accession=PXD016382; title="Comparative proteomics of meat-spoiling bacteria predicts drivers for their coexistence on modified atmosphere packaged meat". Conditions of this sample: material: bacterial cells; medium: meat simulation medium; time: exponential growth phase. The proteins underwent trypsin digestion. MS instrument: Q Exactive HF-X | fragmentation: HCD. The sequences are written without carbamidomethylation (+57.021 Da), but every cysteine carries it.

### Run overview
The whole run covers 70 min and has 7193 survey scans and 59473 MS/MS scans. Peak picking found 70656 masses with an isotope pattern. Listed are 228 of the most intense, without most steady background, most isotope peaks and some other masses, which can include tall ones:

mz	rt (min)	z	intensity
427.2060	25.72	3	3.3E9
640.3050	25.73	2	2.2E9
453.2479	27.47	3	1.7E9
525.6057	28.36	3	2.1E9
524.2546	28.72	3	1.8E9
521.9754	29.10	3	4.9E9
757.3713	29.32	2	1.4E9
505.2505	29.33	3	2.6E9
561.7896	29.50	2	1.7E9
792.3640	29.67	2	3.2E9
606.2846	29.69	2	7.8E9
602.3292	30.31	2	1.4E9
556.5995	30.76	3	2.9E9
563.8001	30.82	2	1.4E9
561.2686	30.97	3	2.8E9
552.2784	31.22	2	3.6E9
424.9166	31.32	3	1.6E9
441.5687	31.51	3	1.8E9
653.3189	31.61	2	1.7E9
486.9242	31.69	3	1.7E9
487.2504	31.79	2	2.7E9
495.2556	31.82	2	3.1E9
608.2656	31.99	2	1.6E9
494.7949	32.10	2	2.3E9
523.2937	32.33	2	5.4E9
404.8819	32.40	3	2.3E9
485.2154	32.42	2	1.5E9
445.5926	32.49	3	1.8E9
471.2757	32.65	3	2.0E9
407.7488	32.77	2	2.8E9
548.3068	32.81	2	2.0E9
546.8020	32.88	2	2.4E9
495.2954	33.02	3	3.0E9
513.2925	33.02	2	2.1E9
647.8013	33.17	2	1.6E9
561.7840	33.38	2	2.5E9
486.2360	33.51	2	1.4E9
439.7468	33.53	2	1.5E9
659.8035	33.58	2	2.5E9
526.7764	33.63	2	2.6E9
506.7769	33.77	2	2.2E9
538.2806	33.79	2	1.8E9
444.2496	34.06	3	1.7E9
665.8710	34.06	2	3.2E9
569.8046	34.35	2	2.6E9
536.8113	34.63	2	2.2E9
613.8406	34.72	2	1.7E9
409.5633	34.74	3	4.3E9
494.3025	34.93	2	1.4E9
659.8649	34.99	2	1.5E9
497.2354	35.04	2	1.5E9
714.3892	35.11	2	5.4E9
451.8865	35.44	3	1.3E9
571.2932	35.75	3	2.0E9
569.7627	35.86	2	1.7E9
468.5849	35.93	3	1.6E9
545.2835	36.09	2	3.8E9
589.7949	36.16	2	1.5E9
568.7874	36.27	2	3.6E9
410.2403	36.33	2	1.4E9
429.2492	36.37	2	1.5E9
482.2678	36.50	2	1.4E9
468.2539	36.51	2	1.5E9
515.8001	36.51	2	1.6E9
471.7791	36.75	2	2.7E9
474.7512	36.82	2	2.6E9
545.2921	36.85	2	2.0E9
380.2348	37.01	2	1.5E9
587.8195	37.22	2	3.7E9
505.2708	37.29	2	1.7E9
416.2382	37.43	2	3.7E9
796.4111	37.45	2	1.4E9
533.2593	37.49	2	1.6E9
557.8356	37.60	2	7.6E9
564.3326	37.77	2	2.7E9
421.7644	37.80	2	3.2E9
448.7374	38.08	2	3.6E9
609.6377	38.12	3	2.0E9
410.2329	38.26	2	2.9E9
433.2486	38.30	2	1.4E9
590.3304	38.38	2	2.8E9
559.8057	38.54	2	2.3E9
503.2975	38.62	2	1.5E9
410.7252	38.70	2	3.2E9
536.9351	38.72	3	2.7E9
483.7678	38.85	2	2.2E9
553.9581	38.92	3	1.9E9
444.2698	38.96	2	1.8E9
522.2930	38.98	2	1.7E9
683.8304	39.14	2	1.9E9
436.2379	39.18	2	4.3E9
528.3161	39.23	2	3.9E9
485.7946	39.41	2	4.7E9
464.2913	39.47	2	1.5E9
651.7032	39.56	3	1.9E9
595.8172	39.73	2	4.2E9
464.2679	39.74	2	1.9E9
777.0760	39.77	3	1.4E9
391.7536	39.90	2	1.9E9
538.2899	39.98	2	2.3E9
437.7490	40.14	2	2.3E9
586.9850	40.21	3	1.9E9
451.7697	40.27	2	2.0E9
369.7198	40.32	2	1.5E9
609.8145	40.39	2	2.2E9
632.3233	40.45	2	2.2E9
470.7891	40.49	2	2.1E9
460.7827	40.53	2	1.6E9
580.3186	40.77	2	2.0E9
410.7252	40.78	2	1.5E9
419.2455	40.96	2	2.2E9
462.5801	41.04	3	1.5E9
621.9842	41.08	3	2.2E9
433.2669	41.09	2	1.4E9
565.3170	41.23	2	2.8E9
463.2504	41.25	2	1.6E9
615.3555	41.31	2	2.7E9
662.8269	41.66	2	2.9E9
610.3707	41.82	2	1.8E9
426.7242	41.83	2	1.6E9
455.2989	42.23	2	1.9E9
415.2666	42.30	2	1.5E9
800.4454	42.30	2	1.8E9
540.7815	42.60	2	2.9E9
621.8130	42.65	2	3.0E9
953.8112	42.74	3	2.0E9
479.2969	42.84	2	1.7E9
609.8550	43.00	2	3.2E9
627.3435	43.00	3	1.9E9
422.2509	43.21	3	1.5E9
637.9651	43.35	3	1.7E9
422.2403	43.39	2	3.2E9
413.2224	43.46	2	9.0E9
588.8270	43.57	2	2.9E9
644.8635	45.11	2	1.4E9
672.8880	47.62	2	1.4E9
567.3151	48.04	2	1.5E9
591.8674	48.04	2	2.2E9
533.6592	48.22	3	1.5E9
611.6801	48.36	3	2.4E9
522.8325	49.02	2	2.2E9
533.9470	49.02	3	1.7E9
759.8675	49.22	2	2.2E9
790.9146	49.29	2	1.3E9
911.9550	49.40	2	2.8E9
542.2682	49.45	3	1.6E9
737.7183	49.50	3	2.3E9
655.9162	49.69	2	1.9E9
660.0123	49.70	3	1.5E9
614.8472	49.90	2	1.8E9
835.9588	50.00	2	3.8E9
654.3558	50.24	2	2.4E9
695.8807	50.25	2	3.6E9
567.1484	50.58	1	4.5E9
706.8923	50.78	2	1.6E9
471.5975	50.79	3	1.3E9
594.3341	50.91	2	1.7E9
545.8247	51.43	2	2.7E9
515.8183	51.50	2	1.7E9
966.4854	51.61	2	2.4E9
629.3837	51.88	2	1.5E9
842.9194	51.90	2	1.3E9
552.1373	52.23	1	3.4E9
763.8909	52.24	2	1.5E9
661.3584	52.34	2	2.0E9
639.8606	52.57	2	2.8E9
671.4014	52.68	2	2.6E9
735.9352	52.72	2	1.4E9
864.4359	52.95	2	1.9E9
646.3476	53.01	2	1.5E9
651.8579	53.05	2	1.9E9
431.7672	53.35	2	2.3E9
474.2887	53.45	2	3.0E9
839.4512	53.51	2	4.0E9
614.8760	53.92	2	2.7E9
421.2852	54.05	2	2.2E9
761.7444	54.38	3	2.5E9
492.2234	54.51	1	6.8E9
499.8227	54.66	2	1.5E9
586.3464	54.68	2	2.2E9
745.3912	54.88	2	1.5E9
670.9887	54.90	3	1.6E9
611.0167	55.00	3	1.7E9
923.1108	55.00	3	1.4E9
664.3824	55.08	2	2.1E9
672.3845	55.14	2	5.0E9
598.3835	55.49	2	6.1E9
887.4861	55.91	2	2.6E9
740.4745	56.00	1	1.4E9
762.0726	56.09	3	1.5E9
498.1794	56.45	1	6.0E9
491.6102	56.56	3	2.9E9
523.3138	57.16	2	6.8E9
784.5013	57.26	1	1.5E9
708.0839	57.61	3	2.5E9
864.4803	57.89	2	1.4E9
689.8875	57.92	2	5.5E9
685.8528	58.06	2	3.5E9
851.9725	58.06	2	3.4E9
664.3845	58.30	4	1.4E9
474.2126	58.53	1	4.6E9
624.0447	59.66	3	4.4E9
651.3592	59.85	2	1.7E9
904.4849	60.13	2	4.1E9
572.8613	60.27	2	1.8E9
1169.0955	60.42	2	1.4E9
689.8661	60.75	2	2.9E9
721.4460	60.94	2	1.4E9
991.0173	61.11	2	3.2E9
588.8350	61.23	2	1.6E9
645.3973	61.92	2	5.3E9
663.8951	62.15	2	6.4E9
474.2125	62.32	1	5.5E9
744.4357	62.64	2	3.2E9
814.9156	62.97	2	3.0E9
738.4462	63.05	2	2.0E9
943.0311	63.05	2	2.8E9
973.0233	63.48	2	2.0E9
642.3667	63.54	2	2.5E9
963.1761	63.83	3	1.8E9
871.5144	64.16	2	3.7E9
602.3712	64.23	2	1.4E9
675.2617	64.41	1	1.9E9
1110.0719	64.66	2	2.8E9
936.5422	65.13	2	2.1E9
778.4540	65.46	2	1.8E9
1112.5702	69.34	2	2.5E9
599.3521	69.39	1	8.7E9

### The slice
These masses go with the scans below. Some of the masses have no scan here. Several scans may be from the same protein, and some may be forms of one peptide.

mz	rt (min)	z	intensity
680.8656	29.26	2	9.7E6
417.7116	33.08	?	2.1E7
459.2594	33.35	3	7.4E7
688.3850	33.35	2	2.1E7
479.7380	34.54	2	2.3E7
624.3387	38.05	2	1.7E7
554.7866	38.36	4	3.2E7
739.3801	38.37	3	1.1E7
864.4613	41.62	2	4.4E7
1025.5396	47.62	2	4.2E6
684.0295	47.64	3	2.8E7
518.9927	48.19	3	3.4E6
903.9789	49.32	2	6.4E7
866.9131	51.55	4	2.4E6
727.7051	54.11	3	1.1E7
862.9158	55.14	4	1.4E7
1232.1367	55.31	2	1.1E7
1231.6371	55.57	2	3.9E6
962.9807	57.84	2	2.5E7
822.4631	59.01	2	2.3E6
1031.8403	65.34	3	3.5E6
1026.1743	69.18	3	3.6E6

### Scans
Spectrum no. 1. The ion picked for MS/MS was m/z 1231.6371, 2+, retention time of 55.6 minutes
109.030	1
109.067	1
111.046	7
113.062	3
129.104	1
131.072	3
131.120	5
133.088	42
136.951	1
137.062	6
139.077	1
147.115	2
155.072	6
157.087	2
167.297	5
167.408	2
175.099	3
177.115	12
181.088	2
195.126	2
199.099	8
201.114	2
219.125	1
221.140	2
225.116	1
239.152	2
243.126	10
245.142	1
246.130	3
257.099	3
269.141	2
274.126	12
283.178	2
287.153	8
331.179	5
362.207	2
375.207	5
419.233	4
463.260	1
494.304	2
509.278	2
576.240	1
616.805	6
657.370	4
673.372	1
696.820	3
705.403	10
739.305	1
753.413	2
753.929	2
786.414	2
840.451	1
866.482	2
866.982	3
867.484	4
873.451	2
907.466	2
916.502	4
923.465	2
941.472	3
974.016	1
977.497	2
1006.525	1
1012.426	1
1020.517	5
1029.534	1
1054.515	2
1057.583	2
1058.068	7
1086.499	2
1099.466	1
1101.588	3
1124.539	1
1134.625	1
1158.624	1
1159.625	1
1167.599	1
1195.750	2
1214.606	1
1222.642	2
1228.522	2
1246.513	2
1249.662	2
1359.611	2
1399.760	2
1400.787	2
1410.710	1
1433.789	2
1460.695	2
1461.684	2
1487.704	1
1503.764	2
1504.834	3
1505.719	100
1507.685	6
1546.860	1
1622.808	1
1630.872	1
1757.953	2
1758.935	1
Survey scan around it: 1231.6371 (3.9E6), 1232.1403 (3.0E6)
Annotated peaks:
- y1, 147.12
- y7, 673.37
- y9, 923.47
- y10, 1054.52
- y11, 1167.60
- y16, 1622.81
- b8, 840.45
- y1-H2O, 129.10
- parent-H2O^2, 1222.64
Proposed sequence: ALAEQIDVANAQAIMSYGAAAQQK
Probability correct: 90%
Protein: Toxic anion resistance protein (CKN69_12055, A0A2R8A1V5)

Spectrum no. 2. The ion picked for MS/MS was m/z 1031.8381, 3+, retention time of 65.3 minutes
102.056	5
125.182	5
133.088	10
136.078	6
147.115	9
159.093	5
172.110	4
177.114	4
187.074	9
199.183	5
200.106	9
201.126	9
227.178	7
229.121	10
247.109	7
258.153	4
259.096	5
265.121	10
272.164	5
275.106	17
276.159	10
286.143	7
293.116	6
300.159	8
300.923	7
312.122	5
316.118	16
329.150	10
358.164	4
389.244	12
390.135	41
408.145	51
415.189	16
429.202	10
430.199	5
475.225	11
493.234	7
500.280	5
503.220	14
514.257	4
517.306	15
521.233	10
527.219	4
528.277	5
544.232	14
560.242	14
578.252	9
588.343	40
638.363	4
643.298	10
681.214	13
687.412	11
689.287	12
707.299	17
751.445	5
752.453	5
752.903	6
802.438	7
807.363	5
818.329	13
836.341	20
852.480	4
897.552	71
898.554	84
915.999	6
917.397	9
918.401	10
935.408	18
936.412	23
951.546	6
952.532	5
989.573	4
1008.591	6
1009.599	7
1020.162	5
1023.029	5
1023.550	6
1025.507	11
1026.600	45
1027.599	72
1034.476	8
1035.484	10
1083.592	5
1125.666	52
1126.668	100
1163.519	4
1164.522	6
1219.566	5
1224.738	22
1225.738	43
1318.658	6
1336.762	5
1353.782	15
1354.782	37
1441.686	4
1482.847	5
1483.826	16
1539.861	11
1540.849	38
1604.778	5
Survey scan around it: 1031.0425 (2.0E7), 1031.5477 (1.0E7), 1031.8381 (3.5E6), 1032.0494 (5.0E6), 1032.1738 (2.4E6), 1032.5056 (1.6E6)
Annotated peaks:
- y1, 147.12
- y2, 276.16
- y3, 389.24
- y10^2, 638.36
- y12^2, 752.90
- y13^2, 802.44
- y15^2, 916.00
- y22^2, 1318.66
- b2, 200.11
- b3, 329.15
- b3-NH3, 312.12
- b5-NH3, 527.22
- a2, 172.11
- parent-H2O^3, 1025.51
- immonium E, 102.06
Proposed sequence: QAEQSNDQM[Oxidation]DVQVVNDLNQFLDRLEK at M+1
Probability correct: 85%
Protein: Toxic anion resistance protein (CKN69_12055, A0A2R8A1V5)

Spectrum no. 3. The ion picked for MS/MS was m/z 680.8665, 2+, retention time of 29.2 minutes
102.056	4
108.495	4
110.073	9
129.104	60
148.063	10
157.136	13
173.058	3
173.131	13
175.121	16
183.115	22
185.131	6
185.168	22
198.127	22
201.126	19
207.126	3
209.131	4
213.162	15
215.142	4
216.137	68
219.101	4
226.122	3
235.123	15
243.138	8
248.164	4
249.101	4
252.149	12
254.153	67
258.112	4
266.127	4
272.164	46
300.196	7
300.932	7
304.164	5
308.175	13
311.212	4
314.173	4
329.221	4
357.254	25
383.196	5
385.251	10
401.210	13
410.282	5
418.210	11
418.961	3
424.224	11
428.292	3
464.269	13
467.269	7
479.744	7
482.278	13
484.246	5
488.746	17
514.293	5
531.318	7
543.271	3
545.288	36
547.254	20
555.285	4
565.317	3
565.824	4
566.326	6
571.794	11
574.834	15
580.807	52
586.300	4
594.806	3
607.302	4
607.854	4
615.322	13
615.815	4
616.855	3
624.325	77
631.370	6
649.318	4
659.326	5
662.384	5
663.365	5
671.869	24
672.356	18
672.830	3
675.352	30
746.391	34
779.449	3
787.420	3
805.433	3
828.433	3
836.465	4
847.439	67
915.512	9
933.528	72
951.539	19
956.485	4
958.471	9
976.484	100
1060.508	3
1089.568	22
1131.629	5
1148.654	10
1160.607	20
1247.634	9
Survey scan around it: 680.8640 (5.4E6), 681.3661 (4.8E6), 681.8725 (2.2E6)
Annotated peaks:
- y1, 175.12
- y2, 304.16
- y3, 418.21
- y4, 547.25
- y5, 675.35
- y6, 746.39
- y7, 847.44
- y7^2, 424.22
- y8, 976.48
- y8^2, 488.75
- y9, 1089.57
- y9^2, 545.29
- y10, 1160.61
- y10^2, 580.81
- y11, 1247.63
- y11^2, 624.33
- b2, 201.13
- b3, 272.16
- b4, 385.25
- b5, 514.29
- y8-H2O, 958.47
- y8-H2O^2, 479.74
- y11-H2O^2, 615.32
- y11-NH3^2, 615.82
- b2-H2O, 183.12
- b3-H2O, 254.15
- a2, 173.13
- a4, 357.25
- parent-NH3^2, 672.36
- AI-CO internal, 157.14
- AI internal, 185.13
- IE-CO internal, 215.14
- IE internal, 243.14
- AIE internal, 314.17
- SAIE internal, 401.21
- immonium E, 102.06
Proposed sequence: ISAIETAKENER
Probability correct: 99%
Protein: Toxic anion resistance protein (CKN69_12055, A0A2R8A1V5)

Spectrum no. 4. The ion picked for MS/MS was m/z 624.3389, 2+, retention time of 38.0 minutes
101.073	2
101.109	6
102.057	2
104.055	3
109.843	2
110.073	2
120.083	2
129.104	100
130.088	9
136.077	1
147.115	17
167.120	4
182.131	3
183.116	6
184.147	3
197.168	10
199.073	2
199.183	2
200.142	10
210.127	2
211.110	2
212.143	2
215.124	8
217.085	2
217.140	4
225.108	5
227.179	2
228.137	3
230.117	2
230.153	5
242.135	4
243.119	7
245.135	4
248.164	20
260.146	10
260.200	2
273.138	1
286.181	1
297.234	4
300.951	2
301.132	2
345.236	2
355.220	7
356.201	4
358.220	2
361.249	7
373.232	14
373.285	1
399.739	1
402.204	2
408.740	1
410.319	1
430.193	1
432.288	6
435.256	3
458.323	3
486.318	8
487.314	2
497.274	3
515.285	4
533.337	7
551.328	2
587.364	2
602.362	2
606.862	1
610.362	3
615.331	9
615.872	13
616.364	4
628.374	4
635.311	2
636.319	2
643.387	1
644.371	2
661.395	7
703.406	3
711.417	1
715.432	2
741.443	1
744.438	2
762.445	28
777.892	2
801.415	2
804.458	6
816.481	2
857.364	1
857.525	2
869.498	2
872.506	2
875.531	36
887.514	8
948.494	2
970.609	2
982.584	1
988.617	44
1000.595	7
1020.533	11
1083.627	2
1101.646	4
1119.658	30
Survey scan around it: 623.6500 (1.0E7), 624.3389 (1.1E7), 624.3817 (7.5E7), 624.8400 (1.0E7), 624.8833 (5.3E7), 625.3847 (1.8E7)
Annotated peaks:
- y1, 147.12
- y2, 260.20
- y3, 373.29
- y5, 602.36
- y6, 703.41
- y7, 804.46
- y9, 1020.53
- b2, 228.14
- y1-H2O, 129.10
- y1-NH3, 130.09
- b2-H2O, 210.13
- b2-NH3, 211.11
- a1, 101.07
- a2, 200.14
- parent-H2O^2, 615.33
- immonium K, 101.11
- immonium E, 102.06
Proposed sequence: QVSETTNDLLK
Probability correct: 90%
Protein: Toxic anion resistance protein (CKN69_12055, A0A2R8A1V5)
Probable co-eluting peptide: KMILTQTALTK, 2+, precursor 624.38. Ions: y2 248.16, b2 260.15, y3 361.25, b3 373.23, y4 432.29, b4 486.32, y5 533.34, b5 587.36, y6 661.40, y7 762.45, y8 875.53, b8 887.51, y9 988.62, b9 1000.60, b10 1101.65, y10 1119.66

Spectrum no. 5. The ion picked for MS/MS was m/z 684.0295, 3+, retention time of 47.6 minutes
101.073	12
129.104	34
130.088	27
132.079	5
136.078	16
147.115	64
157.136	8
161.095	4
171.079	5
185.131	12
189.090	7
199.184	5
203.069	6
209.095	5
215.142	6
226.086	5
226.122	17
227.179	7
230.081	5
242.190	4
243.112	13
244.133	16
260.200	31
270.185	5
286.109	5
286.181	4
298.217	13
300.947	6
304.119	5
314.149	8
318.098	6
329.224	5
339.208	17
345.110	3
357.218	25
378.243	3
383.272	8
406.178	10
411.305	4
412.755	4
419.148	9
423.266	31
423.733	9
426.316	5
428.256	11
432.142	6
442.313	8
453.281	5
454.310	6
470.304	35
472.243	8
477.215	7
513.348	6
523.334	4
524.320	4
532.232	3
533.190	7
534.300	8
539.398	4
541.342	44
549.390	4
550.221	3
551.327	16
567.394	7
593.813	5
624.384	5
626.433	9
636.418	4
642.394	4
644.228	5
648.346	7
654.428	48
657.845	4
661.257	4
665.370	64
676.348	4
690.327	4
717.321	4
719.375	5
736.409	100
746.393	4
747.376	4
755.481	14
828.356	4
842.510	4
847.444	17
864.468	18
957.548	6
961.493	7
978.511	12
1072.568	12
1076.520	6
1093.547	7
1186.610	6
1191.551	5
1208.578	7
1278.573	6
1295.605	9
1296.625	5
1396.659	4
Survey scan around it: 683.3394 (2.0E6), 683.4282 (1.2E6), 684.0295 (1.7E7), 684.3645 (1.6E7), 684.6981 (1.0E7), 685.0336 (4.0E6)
Annotated peaks:
- y1, 147.12
- y2, 260.20
- y3, 423.27
- y4, 551.33
- y5, 665.37
- y6, 736.41
- y7, 864.47
- y8, 978.51
- y9, 1093.55
- y10, 1208.58
- y11, 1295.61
- y12, 1396.66
- b2, 244.13
- b3, 357.22
- b4, 470.30
- b5, 541.34
- b6, 654.43
- b7, 755.48
- b7^2, 378.24
- b8, 842.51
- b10, 1072.57
- b11, 1186.61
- b11^2, 593.81
- b12^2, 657.85
- y1-H2O, 129.10
- y1-NH3, 130.09
- y2-H2O, 242.19
- y4-NH3, 534.30
- y5-NH3, 648.35
- y6-NH3, 719.38
- y7-NH3, 847.44
- y8-NH3, 961.49
- y9-NH3, 1076.52
- y10-NH3, 1191.55
- y11-NH3, 1278.57
- b2-H2O, 226.12
- b3-H2O, 339.21
- b4-NH3, 453.28
- b5-H2O, 523.33
- b5-NH3, 524.32
- b6-H2O, 636.42
- b8-H2O^2, 412.76
- a3, 329.22
- a5, 513.35
- a6, 626.43
- LA-CO internal, 157.14
- TS-CO internal, 161.10
- TS-H2O internal, 171.08
- LA internal, 185.13
- TS internal, 189.09
- LL-CO internal, 199.18
- SD internal, 203.07
- LT internal, 215.14
- LL internal, 227.18
- DN internal, 230.08
- NQ internal, 243.11
- TSD-H2O internal, 286.11
- ALT internal, 286.18
- LLA internal, 298.22
- TSD internal, 304.12
- NQA internal, 314.15
- SDD internal, 318.10
- DDN internal, 345.11
- NQY internal, 406.18
- LLAL internal, 411.31
- TSDD internal, 419.15
- KLLA internal, 426.32
- SDDN internal, 432.14
- ANQY internal, 477.22
- immonium Q, 101.07
- immonium Y, 136.08
Proposed sequence: DKLLALTSDDNQANQYLK
Probability correct: 99%
Protein: Toxic anion resistance protein (CKN69_12055, A0A2R8A1V5)

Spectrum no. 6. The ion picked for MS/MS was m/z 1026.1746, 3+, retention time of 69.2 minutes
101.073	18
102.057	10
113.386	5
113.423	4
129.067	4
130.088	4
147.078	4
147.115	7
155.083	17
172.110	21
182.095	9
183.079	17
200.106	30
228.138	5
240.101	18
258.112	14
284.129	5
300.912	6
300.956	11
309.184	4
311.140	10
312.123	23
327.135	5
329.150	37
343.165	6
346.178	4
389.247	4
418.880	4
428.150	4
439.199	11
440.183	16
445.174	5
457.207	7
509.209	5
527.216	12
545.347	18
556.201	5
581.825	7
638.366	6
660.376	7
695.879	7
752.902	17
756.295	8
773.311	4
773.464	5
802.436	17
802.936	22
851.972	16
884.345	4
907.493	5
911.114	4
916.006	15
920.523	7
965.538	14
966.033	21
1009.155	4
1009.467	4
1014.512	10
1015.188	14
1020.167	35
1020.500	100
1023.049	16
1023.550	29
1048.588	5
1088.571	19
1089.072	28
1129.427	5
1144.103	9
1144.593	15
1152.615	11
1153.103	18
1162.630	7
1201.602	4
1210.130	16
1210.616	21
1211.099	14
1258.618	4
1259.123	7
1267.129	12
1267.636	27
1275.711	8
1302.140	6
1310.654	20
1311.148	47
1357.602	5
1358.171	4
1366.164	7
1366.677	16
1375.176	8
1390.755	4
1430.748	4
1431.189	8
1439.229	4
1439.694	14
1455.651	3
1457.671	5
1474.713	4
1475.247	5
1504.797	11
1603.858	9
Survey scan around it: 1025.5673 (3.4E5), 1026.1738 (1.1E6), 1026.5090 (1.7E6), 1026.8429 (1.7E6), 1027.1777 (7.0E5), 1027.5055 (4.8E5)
Annotated peaks:
- y1, 147.12
- y3, 389.25
- y4, 545.35
- y5, 660.38
- y6, 773.46
- y7, 920.52
- y8, 1048.59
- y9, 1162.63
- y9^2, 581.83
- y10, 1275.71
- y10^2, 638.37
- y11, 1390.76
- y11^2, 695.88
- y12, 1504.80
- y12^2, 752.90
- y13, 1603.86
- y13^2, 802.44
- y14^2, 851.97
- y15^2, 916.01
- y16^2, 965.54
- y17^2, 1023.05
- y18^2, 1088.57
- y19^2, 1152.62
- y20^2, 1210.13
- y21^2, 1267.13
- y22^2, 1310.65
- y25^2, 1474.71
- b2, 200.11
- b3, 329.15
- b4, 457.21
- b7, 773.31
- y1-NH3, 130.09
- y15-NH3^2, 907.49
- y19-NH3^2, 1144.10
- y20-NH3^2, 1201.60
- y21-NH3^2, 1258.62
- y22-NH3^2, 1302.14
- y23-NH3^2, 1366.16
- b2-H2O, 182.10
- b2-NH3, 183.08
- b3-H2O, 311.14
- b3-NH3, 312.12
- b4-H2O, 439.20
- b4-NH3, 440.18
- b5-NH3, 527.22
- b7-NH3, 756.30
- b8-NH3, 884.35
- b10-H2O, 1129.43
- b13-H2O, 1455.65
- a1, 101.07
- a2, 172.11
- parent-H2O^3, 1020.17
- parent-NH3^3, 1020.50
- VQ internal, 228.14
- EQ-H2O internal, 240.10
- EQ internal, 258.11
- DVQ internal, 343.17
- QSND internal, 445.17
- immonium E, 102.06
- y13^2+i, 802.94
- y16^2+i, 966.03
- y17^2+i, 1023.55
- y18^2+i, 1089.07
- y21-NH3^2+i, 1259.12
- y21^2+i, 1267.64
- y22^2+i, 1311.15
Proposed sequence: QAEQSNDQMDVQVVNDLNQFLDRLEK
Probability correct: 99%
Protein: Toxic anion resistance protein (CKN69_12055, A0A2R8A1V5)

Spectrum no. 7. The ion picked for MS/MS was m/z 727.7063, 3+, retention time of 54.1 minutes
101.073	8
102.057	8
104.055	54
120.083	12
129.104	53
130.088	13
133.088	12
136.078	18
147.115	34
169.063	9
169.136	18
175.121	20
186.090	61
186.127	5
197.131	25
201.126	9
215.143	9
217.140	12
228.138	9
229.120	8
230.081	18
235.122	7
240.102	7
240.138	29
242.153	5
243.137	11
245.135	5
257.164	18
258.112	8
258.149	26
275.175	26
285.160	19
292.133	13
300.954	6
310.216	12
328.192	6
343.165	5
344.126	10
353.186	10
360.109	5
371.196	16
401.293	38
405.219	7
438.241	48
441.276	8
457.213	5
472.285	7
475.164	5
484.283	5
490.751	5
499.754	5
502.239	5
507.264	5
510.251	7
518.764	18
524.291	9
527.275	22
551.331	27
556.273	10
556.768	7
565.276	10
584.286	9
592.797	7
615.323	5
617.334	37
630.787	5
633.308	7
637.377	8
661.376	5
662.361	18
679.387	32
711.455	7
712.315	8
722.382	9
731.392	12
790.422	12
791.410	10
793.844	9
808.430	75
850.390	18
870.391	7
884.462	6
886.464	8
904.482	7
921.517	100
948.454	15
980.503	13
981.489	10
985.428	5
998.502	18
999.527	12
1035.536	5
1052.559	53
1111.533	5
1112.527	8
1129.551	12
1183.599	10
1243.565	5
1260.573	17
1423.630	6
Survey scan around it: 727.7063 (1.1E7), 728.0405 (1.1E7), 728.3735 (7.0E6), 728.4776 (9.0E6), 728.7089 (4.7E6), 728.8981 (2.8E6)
Annotated peaks:
- y1, 147.12
- y2, 275.18
- y3, 438.24
- y4, 551.33
- y5, 679.39
- y6, 808.43
- y7, 921.52
- y8, 1052.56
- y9, 1183.60
- b2, 258.15
- b8, 884.46
- b9, 998.50
- b9^2, 499.75
- b10, 1129.55
- b10^2, 565.28
- y1-H2O, 129.10
- y1-NH3, 130.09
- y2-H2O, 257.16
- y5-NH3, 662.36
- y6-H2O, 790.42
- y6-NH3, 791.41
- y7-NH3, 904.48
- y8-NH3, 1035.54
- b2-H2O, 240.14
- b5-H2O, 524.29
- b6-H2O, 637.38
- b9-H2O^2, 490.75
- b10-H2O, 1111.53
- b10-NH3, 1112.53
- b10-H2O^2, 556.27
- b10-NH3^2, 556.77
- b11-NH3, 1243.57
- a1, 102.06
- LE-CO internal, 215.14
- ML-CO internal, 217.14
- LN internal, 228.14
- ND internal, 230.08
- EQ-H2O internal, 240.10
- QL internal, 242.15
- LE internal, 243.14
- ML internal, 245.14
- EQ internal, 258.11
- NGL internal, 285.16
- YQ internal, 292.13
- LND internal, 343.17
- NDN internal, 344.13
- LEQ-H2O internal, 353.19
- LEQ internal, 371.20
- QLY internal, 405.22
- LNDN internal, 457.21
- NDNM internal, 475.16
- LEQL internal, 484.28
- MLEQ internal, 502.24
- immonium Q, 101.07
- immonium M, 104.06
- immonium Y, 136.08
Proposed sequence: EKNGLLNDNMMLEQLYQK
Probability correct: 99%
Protein: Toxic anion resistance protein (CKN69_12055, A0A2R8A1V5)

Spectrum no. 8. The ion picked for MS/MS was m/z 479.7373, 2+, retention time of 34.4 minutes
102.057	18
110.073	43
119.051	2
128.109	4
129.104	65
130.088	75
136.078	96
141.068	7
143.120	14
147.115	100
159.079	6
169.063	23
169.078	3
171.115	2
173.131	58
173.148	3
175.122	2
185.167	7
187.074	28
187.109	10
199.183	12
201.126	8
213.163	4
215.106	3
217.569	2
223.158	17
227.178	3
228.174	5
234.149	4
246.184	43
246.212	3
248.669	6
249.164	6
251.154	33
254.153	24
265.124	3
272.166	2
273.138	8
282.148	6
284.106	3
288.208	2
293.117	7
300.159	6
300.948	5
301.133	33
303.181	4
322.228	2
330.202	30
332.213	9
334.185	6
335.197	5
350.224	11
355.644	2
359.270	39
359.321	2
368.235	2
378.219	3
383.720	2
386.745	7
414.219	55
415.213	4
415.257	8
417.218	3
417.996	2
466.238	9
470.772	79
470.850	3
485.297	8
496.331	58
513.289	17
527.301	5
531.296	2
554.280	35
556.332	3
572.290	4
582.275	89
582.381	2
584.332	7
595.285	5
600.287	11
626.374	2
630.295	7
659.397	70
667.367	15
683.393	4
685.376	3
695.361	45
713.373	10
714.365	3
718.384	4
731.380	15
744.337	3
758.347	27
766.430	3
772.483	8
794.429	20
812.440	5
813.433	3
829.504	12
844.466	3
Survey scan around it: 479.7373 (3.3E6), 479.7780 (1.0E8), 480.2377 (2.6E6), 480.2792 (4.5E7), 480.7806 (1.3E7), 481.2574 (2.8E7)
Annotated peaks:
- y1, 147.12
- y2, 234.15
- y3, 335.20
- y4, 466.24
- y5, 595.29
- y6, 758.35
- b2, 201.13
- y1-H2O, 129.10
- y1-NH3, 130.09
- a2, 173.13
- immonium E, 102.06
- immonium Y, 136.08
Proposed sequence: SIYEMTSK
Probability correct: 99%
Protein: Toxic anion resistance protein (CKN69_12055, A0A2R8A1V5)

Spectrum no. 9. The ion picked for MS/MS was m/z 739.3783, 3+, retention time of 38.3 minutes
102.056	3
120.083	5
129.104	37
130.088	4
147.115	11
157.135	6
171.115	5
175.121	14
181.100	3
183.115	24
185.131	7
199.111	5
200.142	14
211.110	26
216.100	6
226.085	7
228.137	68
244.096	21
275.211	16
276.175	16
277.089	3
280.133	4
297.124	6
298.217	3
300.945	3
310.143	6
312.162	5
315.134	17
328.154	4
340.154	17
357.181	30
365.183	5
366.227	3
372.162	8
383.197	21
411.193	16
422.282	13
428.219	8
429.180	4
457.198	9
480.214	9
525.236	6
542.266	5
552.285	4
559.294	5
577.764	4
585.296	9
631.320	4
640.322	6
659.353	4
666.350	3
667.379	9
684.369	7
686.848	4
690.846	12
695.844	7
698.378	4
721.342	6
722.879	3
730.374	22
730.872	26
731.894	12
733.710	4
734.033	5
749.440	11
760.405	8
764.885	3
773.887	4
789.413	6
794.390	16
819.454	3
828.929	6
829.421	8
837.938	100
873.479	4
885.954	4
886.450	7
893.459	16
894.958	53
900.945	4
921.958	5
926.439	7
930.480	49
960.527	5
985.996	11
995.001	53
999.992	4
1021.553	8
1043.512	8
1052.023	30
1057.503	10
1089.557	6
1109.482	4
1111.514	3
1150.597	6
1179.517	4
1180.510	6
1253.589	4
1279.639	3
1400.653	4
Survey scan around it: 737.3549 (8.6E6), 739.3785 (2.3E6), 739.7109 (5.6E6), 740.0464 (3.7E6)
Annotated peaks:
- y1, 147.12
- y2, 275.21
- y3, 422.28
- y6, 749.44
- y11^2, 667.38
- y12^2, 731.89
- y13^2, 789.41
- y14^2, 837.94
- y15^2, 894.96
- y16^2, 930.48
- y17^2, 995.00
- y18^2, 1052.02
- b2, 228.14
- b3, 357.18
- b4, 428.22
- b5, 542.27
- y1-H2O, 129.10
- y1-NH3, 130.09
- y14-H2O^2, 828.93
- y14-NH3^2, 829.42
- y15-H2O^2, 885.95
- y15-NH3^2, 886.45
- y16-NH3^2, 921.96
- y17-H2O^2, 986.00
- y18-NH3^2, 1043.51
- b2-NH3, 211.11
- b3-NH3, 340.15
- b4-NH3, 411.19
- b5-NH3, 525.24
- a2, 200.14
- parent-NH3^3, 733.71
- NE-CO internal, 216.10
- NE-H2O internal, 226.09
- NE internal, 244.10
- FK internal, 276.18
- NEA-H2O internal, 297.12
- NEA internal, 315.13
- NEAN internal, 429.18
- immonium E, 102.06
- immonium F, 120.08
Proposed sequence: LNEANPDELRAEDNNVFKK
Probability correct: 99%
Protein: Toxic anion resistance protein (CKN69_12055, A0A2R8A1V5)

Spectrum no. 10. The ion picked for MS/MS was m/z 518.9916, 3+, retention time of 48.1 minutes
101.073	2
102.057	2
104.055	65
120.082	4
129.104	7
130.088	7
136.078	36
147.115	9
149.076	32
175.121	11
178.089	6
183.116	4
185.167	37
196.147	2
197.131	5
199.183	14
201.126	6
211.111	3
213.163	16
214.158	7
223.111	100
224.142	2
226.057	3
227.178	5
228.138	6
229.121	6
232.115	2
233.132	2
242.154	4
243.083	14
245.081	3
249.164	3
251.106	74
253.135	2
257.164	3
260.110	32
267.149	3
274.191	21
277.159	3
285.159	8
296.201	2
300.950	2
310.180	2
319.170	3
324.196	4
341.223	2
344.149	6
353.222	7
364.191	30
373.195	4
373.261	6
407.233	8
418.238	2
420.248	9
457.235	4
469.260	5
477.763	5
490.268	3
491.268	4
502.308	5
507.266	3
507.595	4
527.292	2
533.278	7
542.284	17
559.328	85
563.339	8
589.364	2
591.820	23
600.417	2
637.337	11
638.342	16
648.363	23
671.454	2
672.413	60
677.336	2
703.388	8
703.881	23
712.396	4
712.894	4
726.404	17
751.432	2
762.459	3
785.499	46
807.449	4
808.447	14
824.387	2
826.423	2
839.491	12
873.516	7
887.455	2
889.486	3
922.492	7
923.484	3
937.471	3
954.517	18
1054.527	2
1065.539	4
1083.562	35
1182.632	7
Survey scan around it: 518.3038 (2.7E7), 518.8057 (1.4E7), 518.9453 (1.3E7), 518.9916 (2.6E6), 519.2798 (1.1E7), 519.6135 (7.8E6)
Annotated peaks: no ion series assigned
Proposed sequence: none found

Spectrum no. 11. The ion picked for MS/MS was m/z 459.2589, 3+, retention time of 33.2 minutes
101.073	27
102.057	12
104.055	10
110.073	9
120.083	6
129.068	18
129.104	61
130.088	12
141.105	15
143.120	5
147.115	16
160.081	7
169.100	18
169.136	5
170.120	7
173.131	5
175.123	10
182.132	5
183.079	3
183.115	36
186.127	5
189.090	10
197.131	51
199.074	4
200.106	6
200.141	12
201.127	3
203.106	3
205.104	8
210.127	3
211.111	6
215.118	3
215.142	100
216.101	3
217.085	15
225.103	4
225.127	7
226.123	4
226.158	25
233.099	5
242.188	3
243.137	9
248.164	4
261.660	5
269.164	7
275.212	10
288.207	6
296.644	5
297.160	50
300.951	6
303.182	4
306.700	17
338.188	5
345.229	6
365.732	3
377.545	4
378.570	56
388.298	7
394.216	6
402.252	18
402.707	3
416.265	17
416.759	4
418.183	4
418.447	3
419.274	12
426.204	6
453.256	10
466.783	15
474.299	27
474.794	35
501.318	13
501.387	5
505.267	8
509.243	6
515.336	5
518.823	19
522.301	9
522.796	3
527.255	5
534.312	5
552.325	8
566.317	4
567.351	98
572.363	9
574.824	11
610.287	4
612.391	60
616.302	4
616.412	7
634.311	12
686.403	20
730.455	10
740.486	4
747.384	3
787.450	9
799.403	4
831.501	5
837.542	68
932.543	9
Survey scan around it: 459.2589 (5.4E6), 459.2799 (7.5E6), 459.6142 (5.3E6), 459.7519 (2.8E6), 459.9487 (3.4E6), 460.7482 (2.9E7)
Compared with scan 4, the neutral mass is about 128.09 Da heavier. Recurring here: scan 4's y1. Moved by the same mass: that scan's y2 to 388.30 (y3 here), y3 to 501.39 (y4 here), y5 to 730.46 (y6 here), y6 to 831.50 (y7 here).
Annotated peaks:
- y1, 147.12
- y2, 275.21
- y3, 388.30
- y4, 501.39
- y5, 616.41
- y6, 730.46
- y6^2, 365.73
- y7, 831.50
- y8^2, 466.78
- y10^2, 574.82
- y1-H2O, 129.10
- y1-NH3, 130.09
- y9-H2O^2, 522.30
- b2-H2O, 210.13
- b2-NH3, 211.11
- b3-H2O, 297.16
- b4-H2O, 426.20
- b5-H2O, 527.26
- a1, 101.07
- a2, 200.14
- parent-H2O^3, 453.26
- immonium E, 102.06
Proposed sequence: QVSETTNDLLKK
Probability correct: 99%
Protein: Toxic anion resistance protein (CKN69_12055, A0A2R8A1V5)
Probable co-eluting peptide: EIPAQPKPVIQR, 3+, precursor 459.28. Ions: y1 175.12, b2 243.14, y2 303.18, y3 416.27, y4 515.34, y5 612.39, y6 740.49, y7 837.54

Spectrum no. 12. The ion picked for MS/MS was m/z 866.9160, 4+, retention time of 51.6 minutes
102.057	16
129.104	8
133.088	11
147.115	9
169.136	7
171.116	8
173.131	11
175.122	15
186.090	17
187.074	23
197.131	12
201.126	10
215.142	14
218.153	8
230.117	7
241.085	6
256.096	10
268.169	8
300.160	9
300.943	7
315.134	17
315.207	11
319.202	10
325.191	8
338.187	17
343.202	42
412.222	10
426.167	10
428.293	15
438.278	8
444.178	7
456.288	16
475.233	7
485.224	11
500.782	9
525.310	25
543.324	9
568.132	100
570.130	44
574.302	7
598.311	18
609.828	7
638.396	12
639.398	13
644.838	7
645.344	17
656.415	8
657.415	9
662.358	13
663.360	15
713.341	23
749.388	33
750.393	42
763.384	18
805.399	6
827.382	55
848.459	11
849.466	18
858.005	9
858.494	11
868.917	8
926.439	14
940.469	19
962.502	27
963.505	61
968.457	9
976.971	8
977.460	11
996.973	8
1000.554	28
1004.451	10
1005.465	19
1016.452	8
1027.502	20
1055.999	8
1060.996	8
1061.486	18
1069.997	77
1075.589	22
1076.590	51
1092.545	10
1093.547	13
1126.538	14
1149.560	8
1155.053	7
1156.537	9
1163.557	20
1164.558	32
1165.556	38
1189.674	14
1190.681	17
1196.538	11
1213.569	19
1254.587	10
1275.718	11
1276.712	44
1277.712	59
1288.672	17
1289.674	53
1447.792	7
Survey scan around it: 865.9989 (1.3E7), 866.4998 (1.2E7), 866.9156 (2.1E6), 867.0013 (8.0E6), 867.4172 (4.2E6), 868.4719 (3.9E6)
Annotated peaks:
- y1, 175.12
- y2, 338.19
- y3, 485.22
- y4, 598.31
- y5, 713.34
- y6, 827.38
- y7, 940.47
- y8, 1027.50
- y9, 1156.54
- y10, 1213.57
- b2, 171.12
- b3, 300.16
- b15^2, 868.92
- b16^2, 926.44
- b17^2, 976.97
- b18^2, 1005.47
- b19^2, 1070.00
- b20^2, 1126.54
- b21^2, 1155.05
- y6-CH4SO, 763.38
- y8-CH4SO, 963.51
- y9-CH4SO, 1092.55
- y10-NH3, 1196.54
- b17-NH3^2, 968.46
- b19-H2O^2, 1061.00
- b19-NH3^2, 1061.49
- b23-NH3^2, 1254.59
- immonium E, 102.06
- y9-CH4SO+i, 1093.55
Proposed sequence: LGEFSHTMLNHVQNQDTGEIGESLNDLM[Oxidation]YR
Probability correct: 99%
Protein: Toxic anion resistance protein (CKN69_12055, A0A2R8A1V5)

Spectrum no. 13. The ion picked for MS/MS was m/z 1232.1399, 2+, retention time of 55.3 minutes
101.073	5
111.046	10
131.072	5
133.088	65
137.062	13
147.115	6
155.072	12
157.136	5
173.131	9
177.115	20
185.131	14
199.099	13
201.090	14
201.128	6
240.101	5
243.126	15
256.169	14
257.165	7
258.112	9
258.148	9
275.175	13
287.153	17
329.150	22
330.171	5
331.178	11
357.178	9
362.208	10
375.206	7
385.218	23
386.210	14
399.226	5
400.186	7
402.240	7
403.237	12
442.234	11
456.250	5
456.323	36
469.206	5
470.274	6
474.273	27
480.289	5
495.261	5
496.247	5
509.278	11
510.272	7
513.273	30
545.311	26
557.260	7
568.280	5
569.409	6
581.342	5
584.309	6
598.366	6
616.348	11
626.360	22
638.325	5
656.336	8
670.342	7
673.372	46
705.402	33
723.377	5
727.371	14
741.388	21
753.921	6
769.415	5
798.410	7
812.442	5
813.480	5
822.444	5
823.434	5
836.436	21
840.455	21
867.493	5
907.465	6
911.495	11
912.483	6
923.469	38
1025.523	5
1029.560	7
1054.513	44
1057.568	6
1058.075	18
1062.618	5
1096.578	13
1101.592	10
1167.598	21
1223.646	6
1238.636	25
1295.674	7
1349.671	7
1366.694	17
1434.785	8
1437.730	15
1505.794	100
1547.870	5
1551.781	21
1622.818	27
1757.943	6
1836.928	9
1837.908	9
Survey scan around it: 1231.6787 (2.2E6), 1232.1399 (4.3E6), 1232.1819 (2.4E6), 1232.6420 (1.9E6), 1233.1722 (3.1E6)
Annotated peaks:
- y1, 147.12
- y2, 275.18
- y3, 403.24
- y4, 474.27
- y5, 545.31
- y6, 616.35
- y7, 673.37
- y8, 836.44
- y9, 923.47
- y10, 1054.51
- y11, 1167.60
- y12, 1238.64
- y13, 1366.69
- y14, 1437.73
- y15, 1551.78
- y16, 1622.82
- y18, 1836.93
- b2, 185.13
- b3, 256.17
- b5, 513.27
- b6, 626.36
- b7, 741.39
- b8, 840.46
- b9, 911.50
- b11, 1096.58
- b13, 1295.67
- y2-H2O, 257.17
- y2-NH3, 258.15
- y3-NH3, 386.21
- y13-NH3, 1349.67
- b5-H2O, 495.26
- b5-NH3, 496.25
- b7-H2O, 723.38
- b8-H2O, 822.44
- b8-NH3, 823.43
- a2, 157.14
- a6, 598.37
- AE internal, 201.09
- EQ-H2O internal, 240.10
- EQ internal, 258.11
- AEQ internal, 329.15
- IDVA internal, 399.23
- DVAN internal, 400.19
- LAEQ internal, 442.23
- QIDV internal, 456.25
- immonium Q, 101.07
Proposed sequence: ALAEQIDVANAQAIMSYGAAAQQK at M+1
Probability correct: 99%
Protein: Toxic anion resistance protein (CKN69_12055, A0A2R8A1V5)

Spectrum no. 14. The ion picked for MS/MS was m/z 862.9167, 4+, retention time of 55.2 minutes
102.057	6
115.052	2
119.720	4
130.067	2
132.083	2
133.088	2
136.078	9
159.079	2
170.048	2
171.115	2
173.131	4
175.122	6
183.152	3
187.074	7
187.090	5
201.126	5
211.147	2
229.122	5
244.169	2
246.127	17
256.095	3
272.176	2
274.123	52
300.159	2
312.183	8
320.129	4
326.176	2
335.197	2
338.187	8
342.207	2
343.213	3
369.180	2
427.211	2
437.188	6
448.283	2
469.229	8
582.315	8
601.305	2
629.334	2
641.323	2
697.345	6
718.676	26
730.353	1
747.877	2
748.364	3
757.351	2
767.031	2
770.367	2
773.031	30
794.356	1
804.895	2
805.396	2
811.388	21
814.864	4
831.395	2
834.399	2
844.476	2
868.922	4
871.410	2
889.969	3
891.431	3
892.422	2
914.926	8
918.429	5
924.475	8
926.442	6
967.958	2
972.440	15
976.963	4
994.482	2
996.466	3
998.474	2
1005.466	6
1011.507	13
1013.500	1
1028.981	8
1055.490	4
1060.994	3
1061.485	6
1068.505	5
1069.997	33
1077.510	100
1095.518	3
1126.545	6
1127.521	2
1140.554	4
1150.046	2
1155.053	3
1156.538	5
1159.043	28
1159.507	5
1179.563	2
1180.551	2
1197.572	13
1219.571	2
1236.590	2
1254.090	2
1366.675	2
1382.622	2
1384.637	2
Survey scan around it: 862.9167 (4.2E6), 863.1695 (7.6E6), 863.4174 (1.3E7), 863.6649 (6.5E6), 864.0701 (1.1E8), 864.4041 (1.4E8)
Relative to scan 12, the neutral mass is about 16.00 Da lighter. The peaks in common include that scan's b16^2, b17^2, b18^2, b19^2, b20^2, b21^2, y1 and y2. Shifted by that mass: that scan's y3 to 469.23, y4 to 582.32, y5 to 697.35, y6 to 811.39, y7 to 924.48.
Annotated peaks:
- y1, 175.12
- y2, 338.19
- y3, 469.23
- y4, 582.32
- y5, 697.35
- y6, 811.39
- y7, 924.48
- y8, 1011.51
- y9, 1140.55
- y10, 1197.57
- b2, 171.12
- b3, 300.16
- b12, 1366.68
- b13^2, 747.88
- b14^2, 804.90
- b15^2, 868.92
- b16^2, 926.44
- b17^2, 976.96
- b18^2, 1005.47
- b19^2, 1070.00
- b20^2, 1126.55
- b21^2, 1155.05
- b21^3, 770.37
- b22^2, 1219.57
- y6-NH3, 794.36
- y8-NH3, 994.48
- y10-H2O, 1179.56
- y10-NH3, 1180.55
- b17-H2O^2, 967.96
- b18-H2O^2, 996.47
- b19-H2O^2, 1060.99
- b19-NH3^2, 1061.49
- b23-H2O^2, 1254.09
- immonium E, 102.06
- immonium Y, 136.08
- b14^2+i, 805.40
Proposed sequence: LGEFSHTMLNHVQNQDTGEIGESLNDLMYR
Probability correct: 99%
Protein: Toxic anion resistance protein (CKN69_12055, A0A2R8A1V5)

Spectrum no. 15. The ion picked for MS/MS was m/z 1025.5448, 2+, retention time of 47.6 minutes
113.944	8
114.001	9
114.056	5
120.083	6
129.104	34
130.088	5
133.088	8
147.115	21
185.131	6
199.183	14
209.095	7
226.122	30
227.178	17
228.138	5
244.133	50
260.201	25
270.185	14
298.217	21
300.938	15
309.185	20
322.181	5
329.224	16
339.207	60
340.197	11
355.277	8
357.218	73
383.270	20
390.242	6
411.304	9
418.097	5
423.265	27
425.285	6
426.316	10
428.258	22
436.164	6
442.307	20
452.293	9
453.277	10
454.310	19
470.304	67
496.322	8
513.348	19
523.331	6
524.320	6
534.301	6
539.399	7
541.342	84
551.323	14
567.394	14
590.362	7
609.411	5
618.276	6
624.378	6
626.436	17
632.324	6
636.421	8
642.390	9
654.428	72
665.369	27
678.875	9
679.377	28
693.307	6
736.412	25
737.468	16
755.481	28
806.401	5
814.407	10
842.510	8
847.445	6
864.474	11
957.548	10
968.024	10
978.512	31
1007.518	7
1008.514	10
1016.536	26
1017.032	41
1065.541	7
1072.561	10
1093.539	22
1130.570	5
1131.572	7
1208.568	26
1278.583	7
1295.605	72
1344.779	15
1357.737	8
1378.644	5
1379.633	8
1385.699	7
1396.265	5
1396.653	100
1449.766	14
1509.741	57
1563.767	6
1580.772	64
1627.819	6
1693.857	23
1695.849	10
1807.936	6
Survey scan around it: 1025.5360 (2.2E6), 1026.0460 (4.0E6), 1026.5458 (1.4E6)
The same neutral mass as scan 5, in a different charge state and at about the same time. Shared peaks include that scan's y5, y6, y7, y8, y9, y10, y11 and y12.
Annotated peaks:
- y1, 147.12
- y2, 260.20
- y3, 423.27
- y4, 551.32
- y5, 665.37
- y6, 736.41
- y7, 864.47
- y8, 978.51
- y9, 1093.54
- y10, 1208.57
- y11, 1295.61
- y12, 1396.65
- y13, 1509.74
- y14, 1580.77
- y15, 1693.86
- y17^2, 968.02
- b2, 244.13
- b3, 357.22
- b4, 470.30
- b5, 541.34
- b6, 654.43
- b7, 755.48
- b8, 842.51
- b10, 1072.56
- b13, 1385.70
- b15, 1627.82
- b15^2, 814.41
- y1-H2O, 129.10
- y1-NH3, 130.09
- y4-NH3, 534.30
- y7-NH3, 847.45
- y11-NH3, 1278.58
- y12-H2O, 1378.64
- y12-NH3, 1379.63
- b2-H2O, 226.12
- b3-H2O, 339.21
- b4-H2O, 452.29
- b4-NH3, 453.28
- b5-H2O, 523.33
- b5-NH3, 524.32
- b6-H2O, 636.42
- b7-H2O, 737.47
- a3, 329.22
- a4, 442.31
- a5, 513.35
- a6, 626.44
- parent-H2O^2, 1016.54
- parent-NH3^2, 1017.03
- LA internal, 185.13
- LL-CO internal, 199.18
- LL internal, 227.18
- LLA internal, 298.22
- KLL internal, 355.28
- LLAL internal, 411.30
- KLLA internal, 426.32
Proposed sequence: DKLLALTSDDNQANQYLK
Probability correct: 99%
Protein: Toxic anion resistance protein (CKN69_12055, A0A2R8A1V5)

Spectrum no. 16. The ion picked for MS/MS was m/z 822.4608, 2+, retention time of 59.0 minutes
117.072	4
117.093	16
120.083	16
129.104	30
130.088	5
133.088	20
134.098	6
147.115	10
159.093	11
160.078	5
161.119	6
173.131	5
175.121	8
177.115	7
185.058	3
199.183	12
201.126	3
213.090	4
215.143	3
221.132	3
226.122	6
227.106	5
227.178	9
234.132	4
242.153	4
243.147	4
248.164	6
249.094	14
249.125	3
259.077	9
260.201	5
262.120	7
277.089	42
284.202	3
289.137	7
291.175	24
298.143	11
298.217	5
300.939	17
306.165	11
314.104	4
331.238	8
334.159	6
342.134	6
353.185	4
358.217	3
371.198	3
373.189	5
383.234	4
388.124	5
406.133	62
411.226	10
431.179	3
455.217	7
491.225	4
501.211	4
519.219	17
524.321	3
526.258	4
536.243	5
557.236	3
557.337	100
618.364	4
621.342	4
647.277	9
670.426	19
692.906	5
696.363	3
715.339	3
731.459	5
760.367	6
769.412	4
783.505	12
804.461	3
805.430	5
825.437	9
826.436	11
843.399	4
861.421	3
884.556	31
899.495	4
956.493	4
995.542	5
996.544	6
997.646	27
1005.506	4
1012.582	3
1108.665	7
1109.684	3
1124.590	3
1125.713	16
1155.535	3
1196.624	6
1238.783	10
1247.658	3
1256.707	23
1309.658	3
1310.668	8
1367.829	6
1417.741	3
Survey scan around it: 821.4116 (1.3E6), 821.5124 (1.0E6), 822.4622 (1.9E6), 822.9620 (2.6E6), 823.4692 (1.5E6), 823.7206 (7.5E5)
Annotated peaks:
- y1, 147.12
- y2, 260.20
- y3, 331.24
- y5, 557.34
- y6, 670.43
- y7, 783.51
- y8, 884.56
- y9, 997.65
- y10, 1125.71
- y11, 1238.78
- y12, 1367.83
- b2, 277.09
- b3, 406.13
- b4, 519.22
- b5, 647.28
- b6, 760.37
- b7, 861.42
- y1-H2O, 129.10
- y1-NH3, 130.09
- y10-NH3, 1108.67
- b2-CH4SO, 213.09
- b2-H2O, 259.08
- b3-CH4SO, 342.13
- b3-H2O, 388.12
- b4-CH4SO, 455.22
- b4-H2O, 501.21
- b6-CH4SO, 696.36
- b7-H2O, 843.40
- b8-H2O, 956.49
- a2, 249.09
- a4, 491.23
- LI-CO internal, 199.18
- LT internal, 215.14
- PE internal, 227.11
- LI internal, 227.18
- LQ internal, 242.15
- PEA internal, 298.14
- ELQ-H2O internal, 353.19
- ELQ internal, 371.20
- IPEA internal, 411.23
Proposed sequence: M[Oxidation]EELQLTLIPEAIK
Probability correct: 99%
Protein: Toxic anion resistance protein (CKN69_12055, A0A2R8A1V5)

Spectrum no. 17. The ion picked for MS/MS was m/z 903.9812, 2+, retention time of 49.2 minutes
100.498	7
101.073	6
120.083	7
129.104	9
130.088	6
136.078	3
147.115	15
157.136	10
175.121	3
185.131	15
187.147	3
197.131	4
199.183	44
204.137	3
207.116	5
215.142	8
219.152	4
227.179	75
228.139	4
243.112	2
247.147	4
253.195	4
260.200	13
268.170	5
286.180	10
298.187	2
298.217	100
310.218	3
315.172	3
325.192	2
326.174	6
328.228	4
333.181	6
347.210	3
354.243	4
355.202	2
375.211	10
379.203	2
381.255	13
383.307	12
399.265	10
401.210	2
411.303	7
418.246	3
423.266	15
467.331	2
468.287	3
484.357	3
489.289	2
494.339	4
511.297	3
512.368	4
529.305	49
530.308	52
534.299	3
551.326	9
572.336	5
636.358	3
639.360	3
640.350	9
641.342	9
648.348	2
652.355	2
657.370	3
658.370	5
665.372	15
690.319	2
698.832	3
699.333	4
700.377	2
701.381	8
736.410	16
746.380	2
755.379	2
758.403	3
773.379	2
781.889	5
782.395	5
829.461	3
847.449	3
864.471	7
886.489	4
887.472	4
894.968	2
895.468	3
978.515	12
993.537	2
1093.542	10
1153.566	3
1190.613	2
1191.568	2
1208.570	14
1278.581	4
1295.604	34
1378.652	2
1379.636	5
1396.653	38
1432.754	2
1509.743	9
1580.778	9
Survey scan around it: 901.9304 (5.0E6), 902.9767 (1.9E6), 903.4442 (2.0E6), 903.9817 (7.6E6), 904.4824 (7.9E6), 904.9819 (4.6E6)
Compared with scan 5, the neutral mass is about 243.12 Da lighter. Recurring here: scan 5's y5, y6, y7, y8, y9, y10, y11 and y12. Moved by the same mass: scan 5's b4 to 227.18 (b2 here), b5 to 298.22 (b3 here), b6 to 411.30 (b4 here).
Annotated peaks:
- y1, 147.12
- y2, 260.20
- y3, 423.27
- y4, 551.33
- y5, 665.37
- y6, 736.41
- y7, 864.47
- y8, 978.52
- y9, 1093.54
- y10, 1208.57
- y11, 1295.60
- y12, 1396.65
- y12^2, 698.83
- y13, 1509.74
- y13^2, 755.38
- y14, 1580.78
- b2, 227.18
- b3, 298.22
- b4, 411.30
- y1-H2O, 129.10
- y1-NH3, 130.09
- y4-NH3, 534.30
- y5-NH3, 648.35
- y11-NH3, 1278.58
- y12-H2O, 1378.65
- y12-NH3, 1379.64
- y12-NH3^2, 690.32
- y14-H2O^2, 781.89
- b5-H2O, 494.34
- a2, 199.18
- a4, 383.31
- parent-H2O^2, 894.97
- parent-NH3^2, 895.47
- LA-CO internal, 157.14
- LA internal, 185.13
- LT-CO internal, 187.15
- LT-H2O internal, 197.13
- LT internal, 215.14
- NQ internal, 243.11
- ALT-H2O internal, 268.17
- ALT internal, 286.18
- LALT internal, 399.27
- immonium Q, 101.07
- immonium Y, 136.08
- y12^2+i, 699.33
- y14-H2O^2+i, 782.40
Proposed sequence: LLALTSDDNQANQYLK
Probability correct: 99%
Protein: Toxic anion resistance protein (CKN69_12055, A0A2R8A1V5)

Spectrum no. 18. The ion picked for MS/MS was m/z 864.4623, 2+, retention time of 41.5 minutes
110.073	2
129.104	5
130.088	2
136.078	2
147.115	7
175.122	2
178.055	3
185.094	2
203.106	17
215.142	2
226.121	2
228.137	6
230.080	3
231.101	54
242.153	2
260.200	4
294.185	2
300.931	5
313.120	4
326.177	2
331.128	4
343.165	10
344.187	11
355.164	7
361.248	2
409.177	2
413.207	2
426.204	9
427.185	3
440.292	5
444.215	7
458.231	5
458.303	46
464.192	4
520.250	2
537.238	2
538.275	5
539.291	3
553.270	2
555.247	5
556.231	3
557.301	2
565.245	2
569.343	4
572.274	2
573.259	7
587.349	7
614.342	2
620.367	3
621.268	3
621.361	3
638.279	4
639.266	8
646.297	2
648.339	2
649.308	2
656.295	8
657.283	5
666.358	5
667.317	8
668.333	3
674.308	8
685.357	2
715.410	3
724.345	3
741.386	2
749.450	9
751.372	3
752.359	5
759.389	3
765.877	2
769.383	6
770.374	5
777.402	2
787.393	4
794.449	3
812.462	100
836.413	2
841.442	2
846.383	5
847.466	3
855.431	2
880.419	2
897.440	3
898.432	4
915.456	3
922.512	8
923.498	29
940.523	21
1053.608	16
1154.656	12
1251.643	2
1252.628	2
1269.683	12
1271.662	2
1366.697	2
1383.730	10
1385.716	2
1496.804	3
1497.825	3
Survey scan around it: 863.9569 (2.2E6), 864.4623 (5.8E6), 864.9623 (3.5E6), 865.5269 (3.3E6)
Annotated peaks:
- y1, 147.12
- y2, 260.20
- y3, 361.25
- y4, 458.30
- y5, 587.35
- y6, 715.41
- y7, 812.46
- y8, 940.52
- y9, 1053.61
- y10, 1154.66
- y11, 1269.68
- y12, 1383.73
- y13, 1496.80
- b2, 231.10
- b3, 344.19
- b4, 458.23
- b5, 573.26
- b6, 674.31
- b7, 787.39
- b8, 915.46
- y1-H2O, 129.10
- y1-NH3, 130.09
- y4-H2O, 440.29
- y5-H2O, 569.34
- y7-H2O, 794.45
- y8-H2O, 922.51
- y8-NH3, 923.50
- y12-NH3, 1366.70
- b3-H2O, 326.18
- b5-H2O, 555.25
- b5-NH3, 556.23
- b6-H2O, 656.30
- b6-NH3, 657.28
- b7-H2O, 769.38
- b7-NH3, 770.37
- b8-H2O, 897.44
- b8-NH3, 898.43
- a2, 203.11
- TI internal, 215.14
- QP internal, 226.12
- LN internal, 228.14
- ND internal, 230.08
- IQ internal, 242.15
- NDT-H2O internal, 313.12
- NDT internal, 331.13
- LND internal, 343.17
- PQE internal, 355.16
- LNDT internal, 444.22
- PQEPT internal, 553.27
- PQEPTI internal, 666.36
Proposed sequence: TELNDTIQPQEPTIK at M+1
Probability correct: 99%
Protein: Toxic anion resistance protein (CKN69_12055, A0A2R8A1V5)

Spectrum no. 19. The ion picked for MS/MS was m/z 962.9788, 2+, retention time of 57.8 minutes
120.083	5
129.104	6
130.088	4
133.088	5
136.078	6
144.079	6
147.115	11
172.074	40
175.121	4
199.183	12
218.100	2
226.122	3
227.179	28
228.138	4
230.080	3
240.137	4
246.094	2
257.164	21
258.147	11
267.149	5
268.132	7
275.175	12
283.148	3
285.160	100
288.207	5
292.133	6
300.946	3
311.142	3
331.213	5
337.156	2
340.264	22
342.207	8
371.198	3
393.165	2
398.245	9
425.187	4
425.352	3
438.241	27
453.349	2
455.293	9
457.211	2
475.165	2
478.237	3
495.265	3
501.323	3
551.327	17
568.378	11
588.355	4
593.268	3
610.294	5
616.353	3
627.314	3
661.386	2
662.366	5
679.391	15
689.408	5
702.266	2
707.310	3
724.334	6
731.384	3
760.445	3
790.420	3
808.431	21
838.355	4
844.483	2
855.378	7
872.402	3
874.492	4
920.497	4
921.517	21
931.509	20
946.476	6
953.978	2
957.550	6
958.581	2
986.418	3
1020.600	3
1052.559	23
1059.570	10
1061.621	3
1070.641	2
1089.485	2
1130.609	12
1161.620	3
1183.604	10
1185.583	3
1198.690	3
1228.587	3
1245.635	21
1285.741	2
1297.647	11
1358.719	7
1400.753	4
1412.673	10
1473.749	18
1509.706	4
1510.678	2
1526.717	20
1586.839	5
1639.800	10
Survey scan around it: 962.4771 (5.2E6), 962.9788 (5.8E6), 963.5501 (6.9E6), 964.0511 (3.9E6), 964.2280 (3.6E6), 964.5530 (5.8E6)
Annotated peaks:
- y1, 147.12
- y2, 275.18
- y3, 438.24
- y4, 551.33
- y5, 679.39
- y6, 808.43
- y7, 921.52
- y8, 1052.56
- y9, 1183.60
- y10, 1297.65
- y11, 1412.67
- y12, 1526.72
- y13, 1639.80
- b2, 172.07
- b3, 285.16
- b4, 398.25
- b6, 627.31
- b8, 872.40
- y1-H2O, 129.10
- y1-NH3, 130.09
- y2-NH3, 258.15
- y5-NH3, 662.37
- y6-H2O, 790.42
- b3-H2O, 267.15
- b3-NH3, 268.13
- b5-NH3, 495.27
- b6-NH3, 610.29
- b7-NH3, 724.33
- b8-NH3, 855.38
- b9-NH3, 986.42
- a2, 144.08
- a3, 257.16
- LL-CO internal, 199.18
- NM-CO internal, 218.10
- LL internal, 227.18
- LN internal, 228.14
- ND internal, 230.08
- NM internal, 246.09
- YQ internal, 292.13
- LEQ internal, 371.20
- LNDN internal, 457.21
- NDNM internal, 475.17
- immonium Y, 136.08
Proposed sequence: NGLLNDNMMLEQLYQK at M+1
Probability correct: 99%
Protein: Toxic anion resistance protein (CKN69_12055, A0A2R8A1V5)

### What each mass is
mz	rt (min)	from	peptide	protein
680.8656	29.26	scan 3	ISAIETAKENER	Toxic anion resistance protein (A0A2R8A1V5)
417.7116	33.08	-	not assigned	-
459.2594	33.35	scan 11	QVSETTNDLLKK	Toxic anion resistance protein (A0A2R8A1V5)
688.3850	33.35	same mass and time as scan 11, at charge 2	QVSETTNDLLKK	Toxic anion resistance protein (A0A2R8A1V5)
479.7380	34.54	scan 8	SIYEMTSK	Toxic anion resistance protein (A0A2R8A1V5)
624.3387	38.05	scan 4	QVSETTNDLLK	Toxic anion resistance protein (A0A2R8A1V5)
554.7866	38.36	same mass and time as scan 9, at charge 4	LNEANPDELRAEDNNVFKK	Toxic anion resistance protein (A0A2R8A1V5)
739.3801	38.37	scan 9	LNEANPDELRAEDNNVFKK	Toxic anion resistance protein (A0A2R8A1V5)
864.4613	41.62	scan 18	TELNDTIQPQEPTIK at M+1	Toxic anion resistance protein (A0A2R8A1V5)
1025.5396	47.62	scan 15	DKLLALTSDDNQANQYLK	Toxic anion resistance protein (A0A2R8A1V5)
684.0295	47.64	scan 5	DKLLALTSDDNQANQYLK	Toxic anion resistance protein (A0A2R8A1V5)
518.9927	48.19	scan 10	not assigned	-
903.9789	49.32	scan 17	LLALTSDDNQANQYLK	Toxic anion resistance protein (A0A2R8A1V5)
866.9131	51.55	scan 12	LGEFSHTMLNHVQNQDTGEIGESLNDLM[Oxidation]YR	Toxic anion resistance protein (A0A2R8A1V5)
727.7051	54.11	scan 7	EKNGLLNDNMMLEQLYQK	Toxic anion resistance protein (A0A2R8A1V5)
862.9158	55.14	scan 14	LGEFSHTMLNHVQNQDTGEIGESLNDLMYR	Toxic anion resistance protein (A0A2R8A1V5)
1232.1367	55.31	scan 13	ALAEQIDVANAQAIMSYGAAAQQK at M+1	Toxic anion resistance protein (A0A2R8A1V5)
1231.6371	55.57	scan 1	ALAEQIDVANAQAIMSYGAAAQQK	Toxic anion resistance protein (A0A2R8A1V5)
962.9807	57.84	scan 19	NGLLNDNMMLEQLYQK at M+1	Toxic anion resistance protein (A0A2R8A1V5)
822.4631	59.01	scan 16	M[Oxidation]EELQLTLIPEAIK	Toxic anion resistance protein (A0A2R8A1V5)
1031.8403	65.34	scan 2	QAEQSNDQM[Oxidation]DVQVVNDLNQFLDRLEK at M+1	Toxic anion resistance protein (A0A2R8A1V5)
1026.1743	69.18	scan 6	QAEQSNDQMDVQVVNDLNQFLDRLEK	Toxic anion resistance protein (A0A2R8A1V5)

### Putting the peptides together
- Scans 1, 2, 3, 4, 5, 6, 7, 8, 9, 11, 12, 13, 14, 15, 16, 17, 18 and 19: 14 peptides of Toxic anion resistance protein (CKN69_12055, A0A2R8A1V5). These scans cover residues 2-16, 70-142, 150-157, 175-192, 211-250, 316-327, 334-345 and 394-411 of its 411 residues.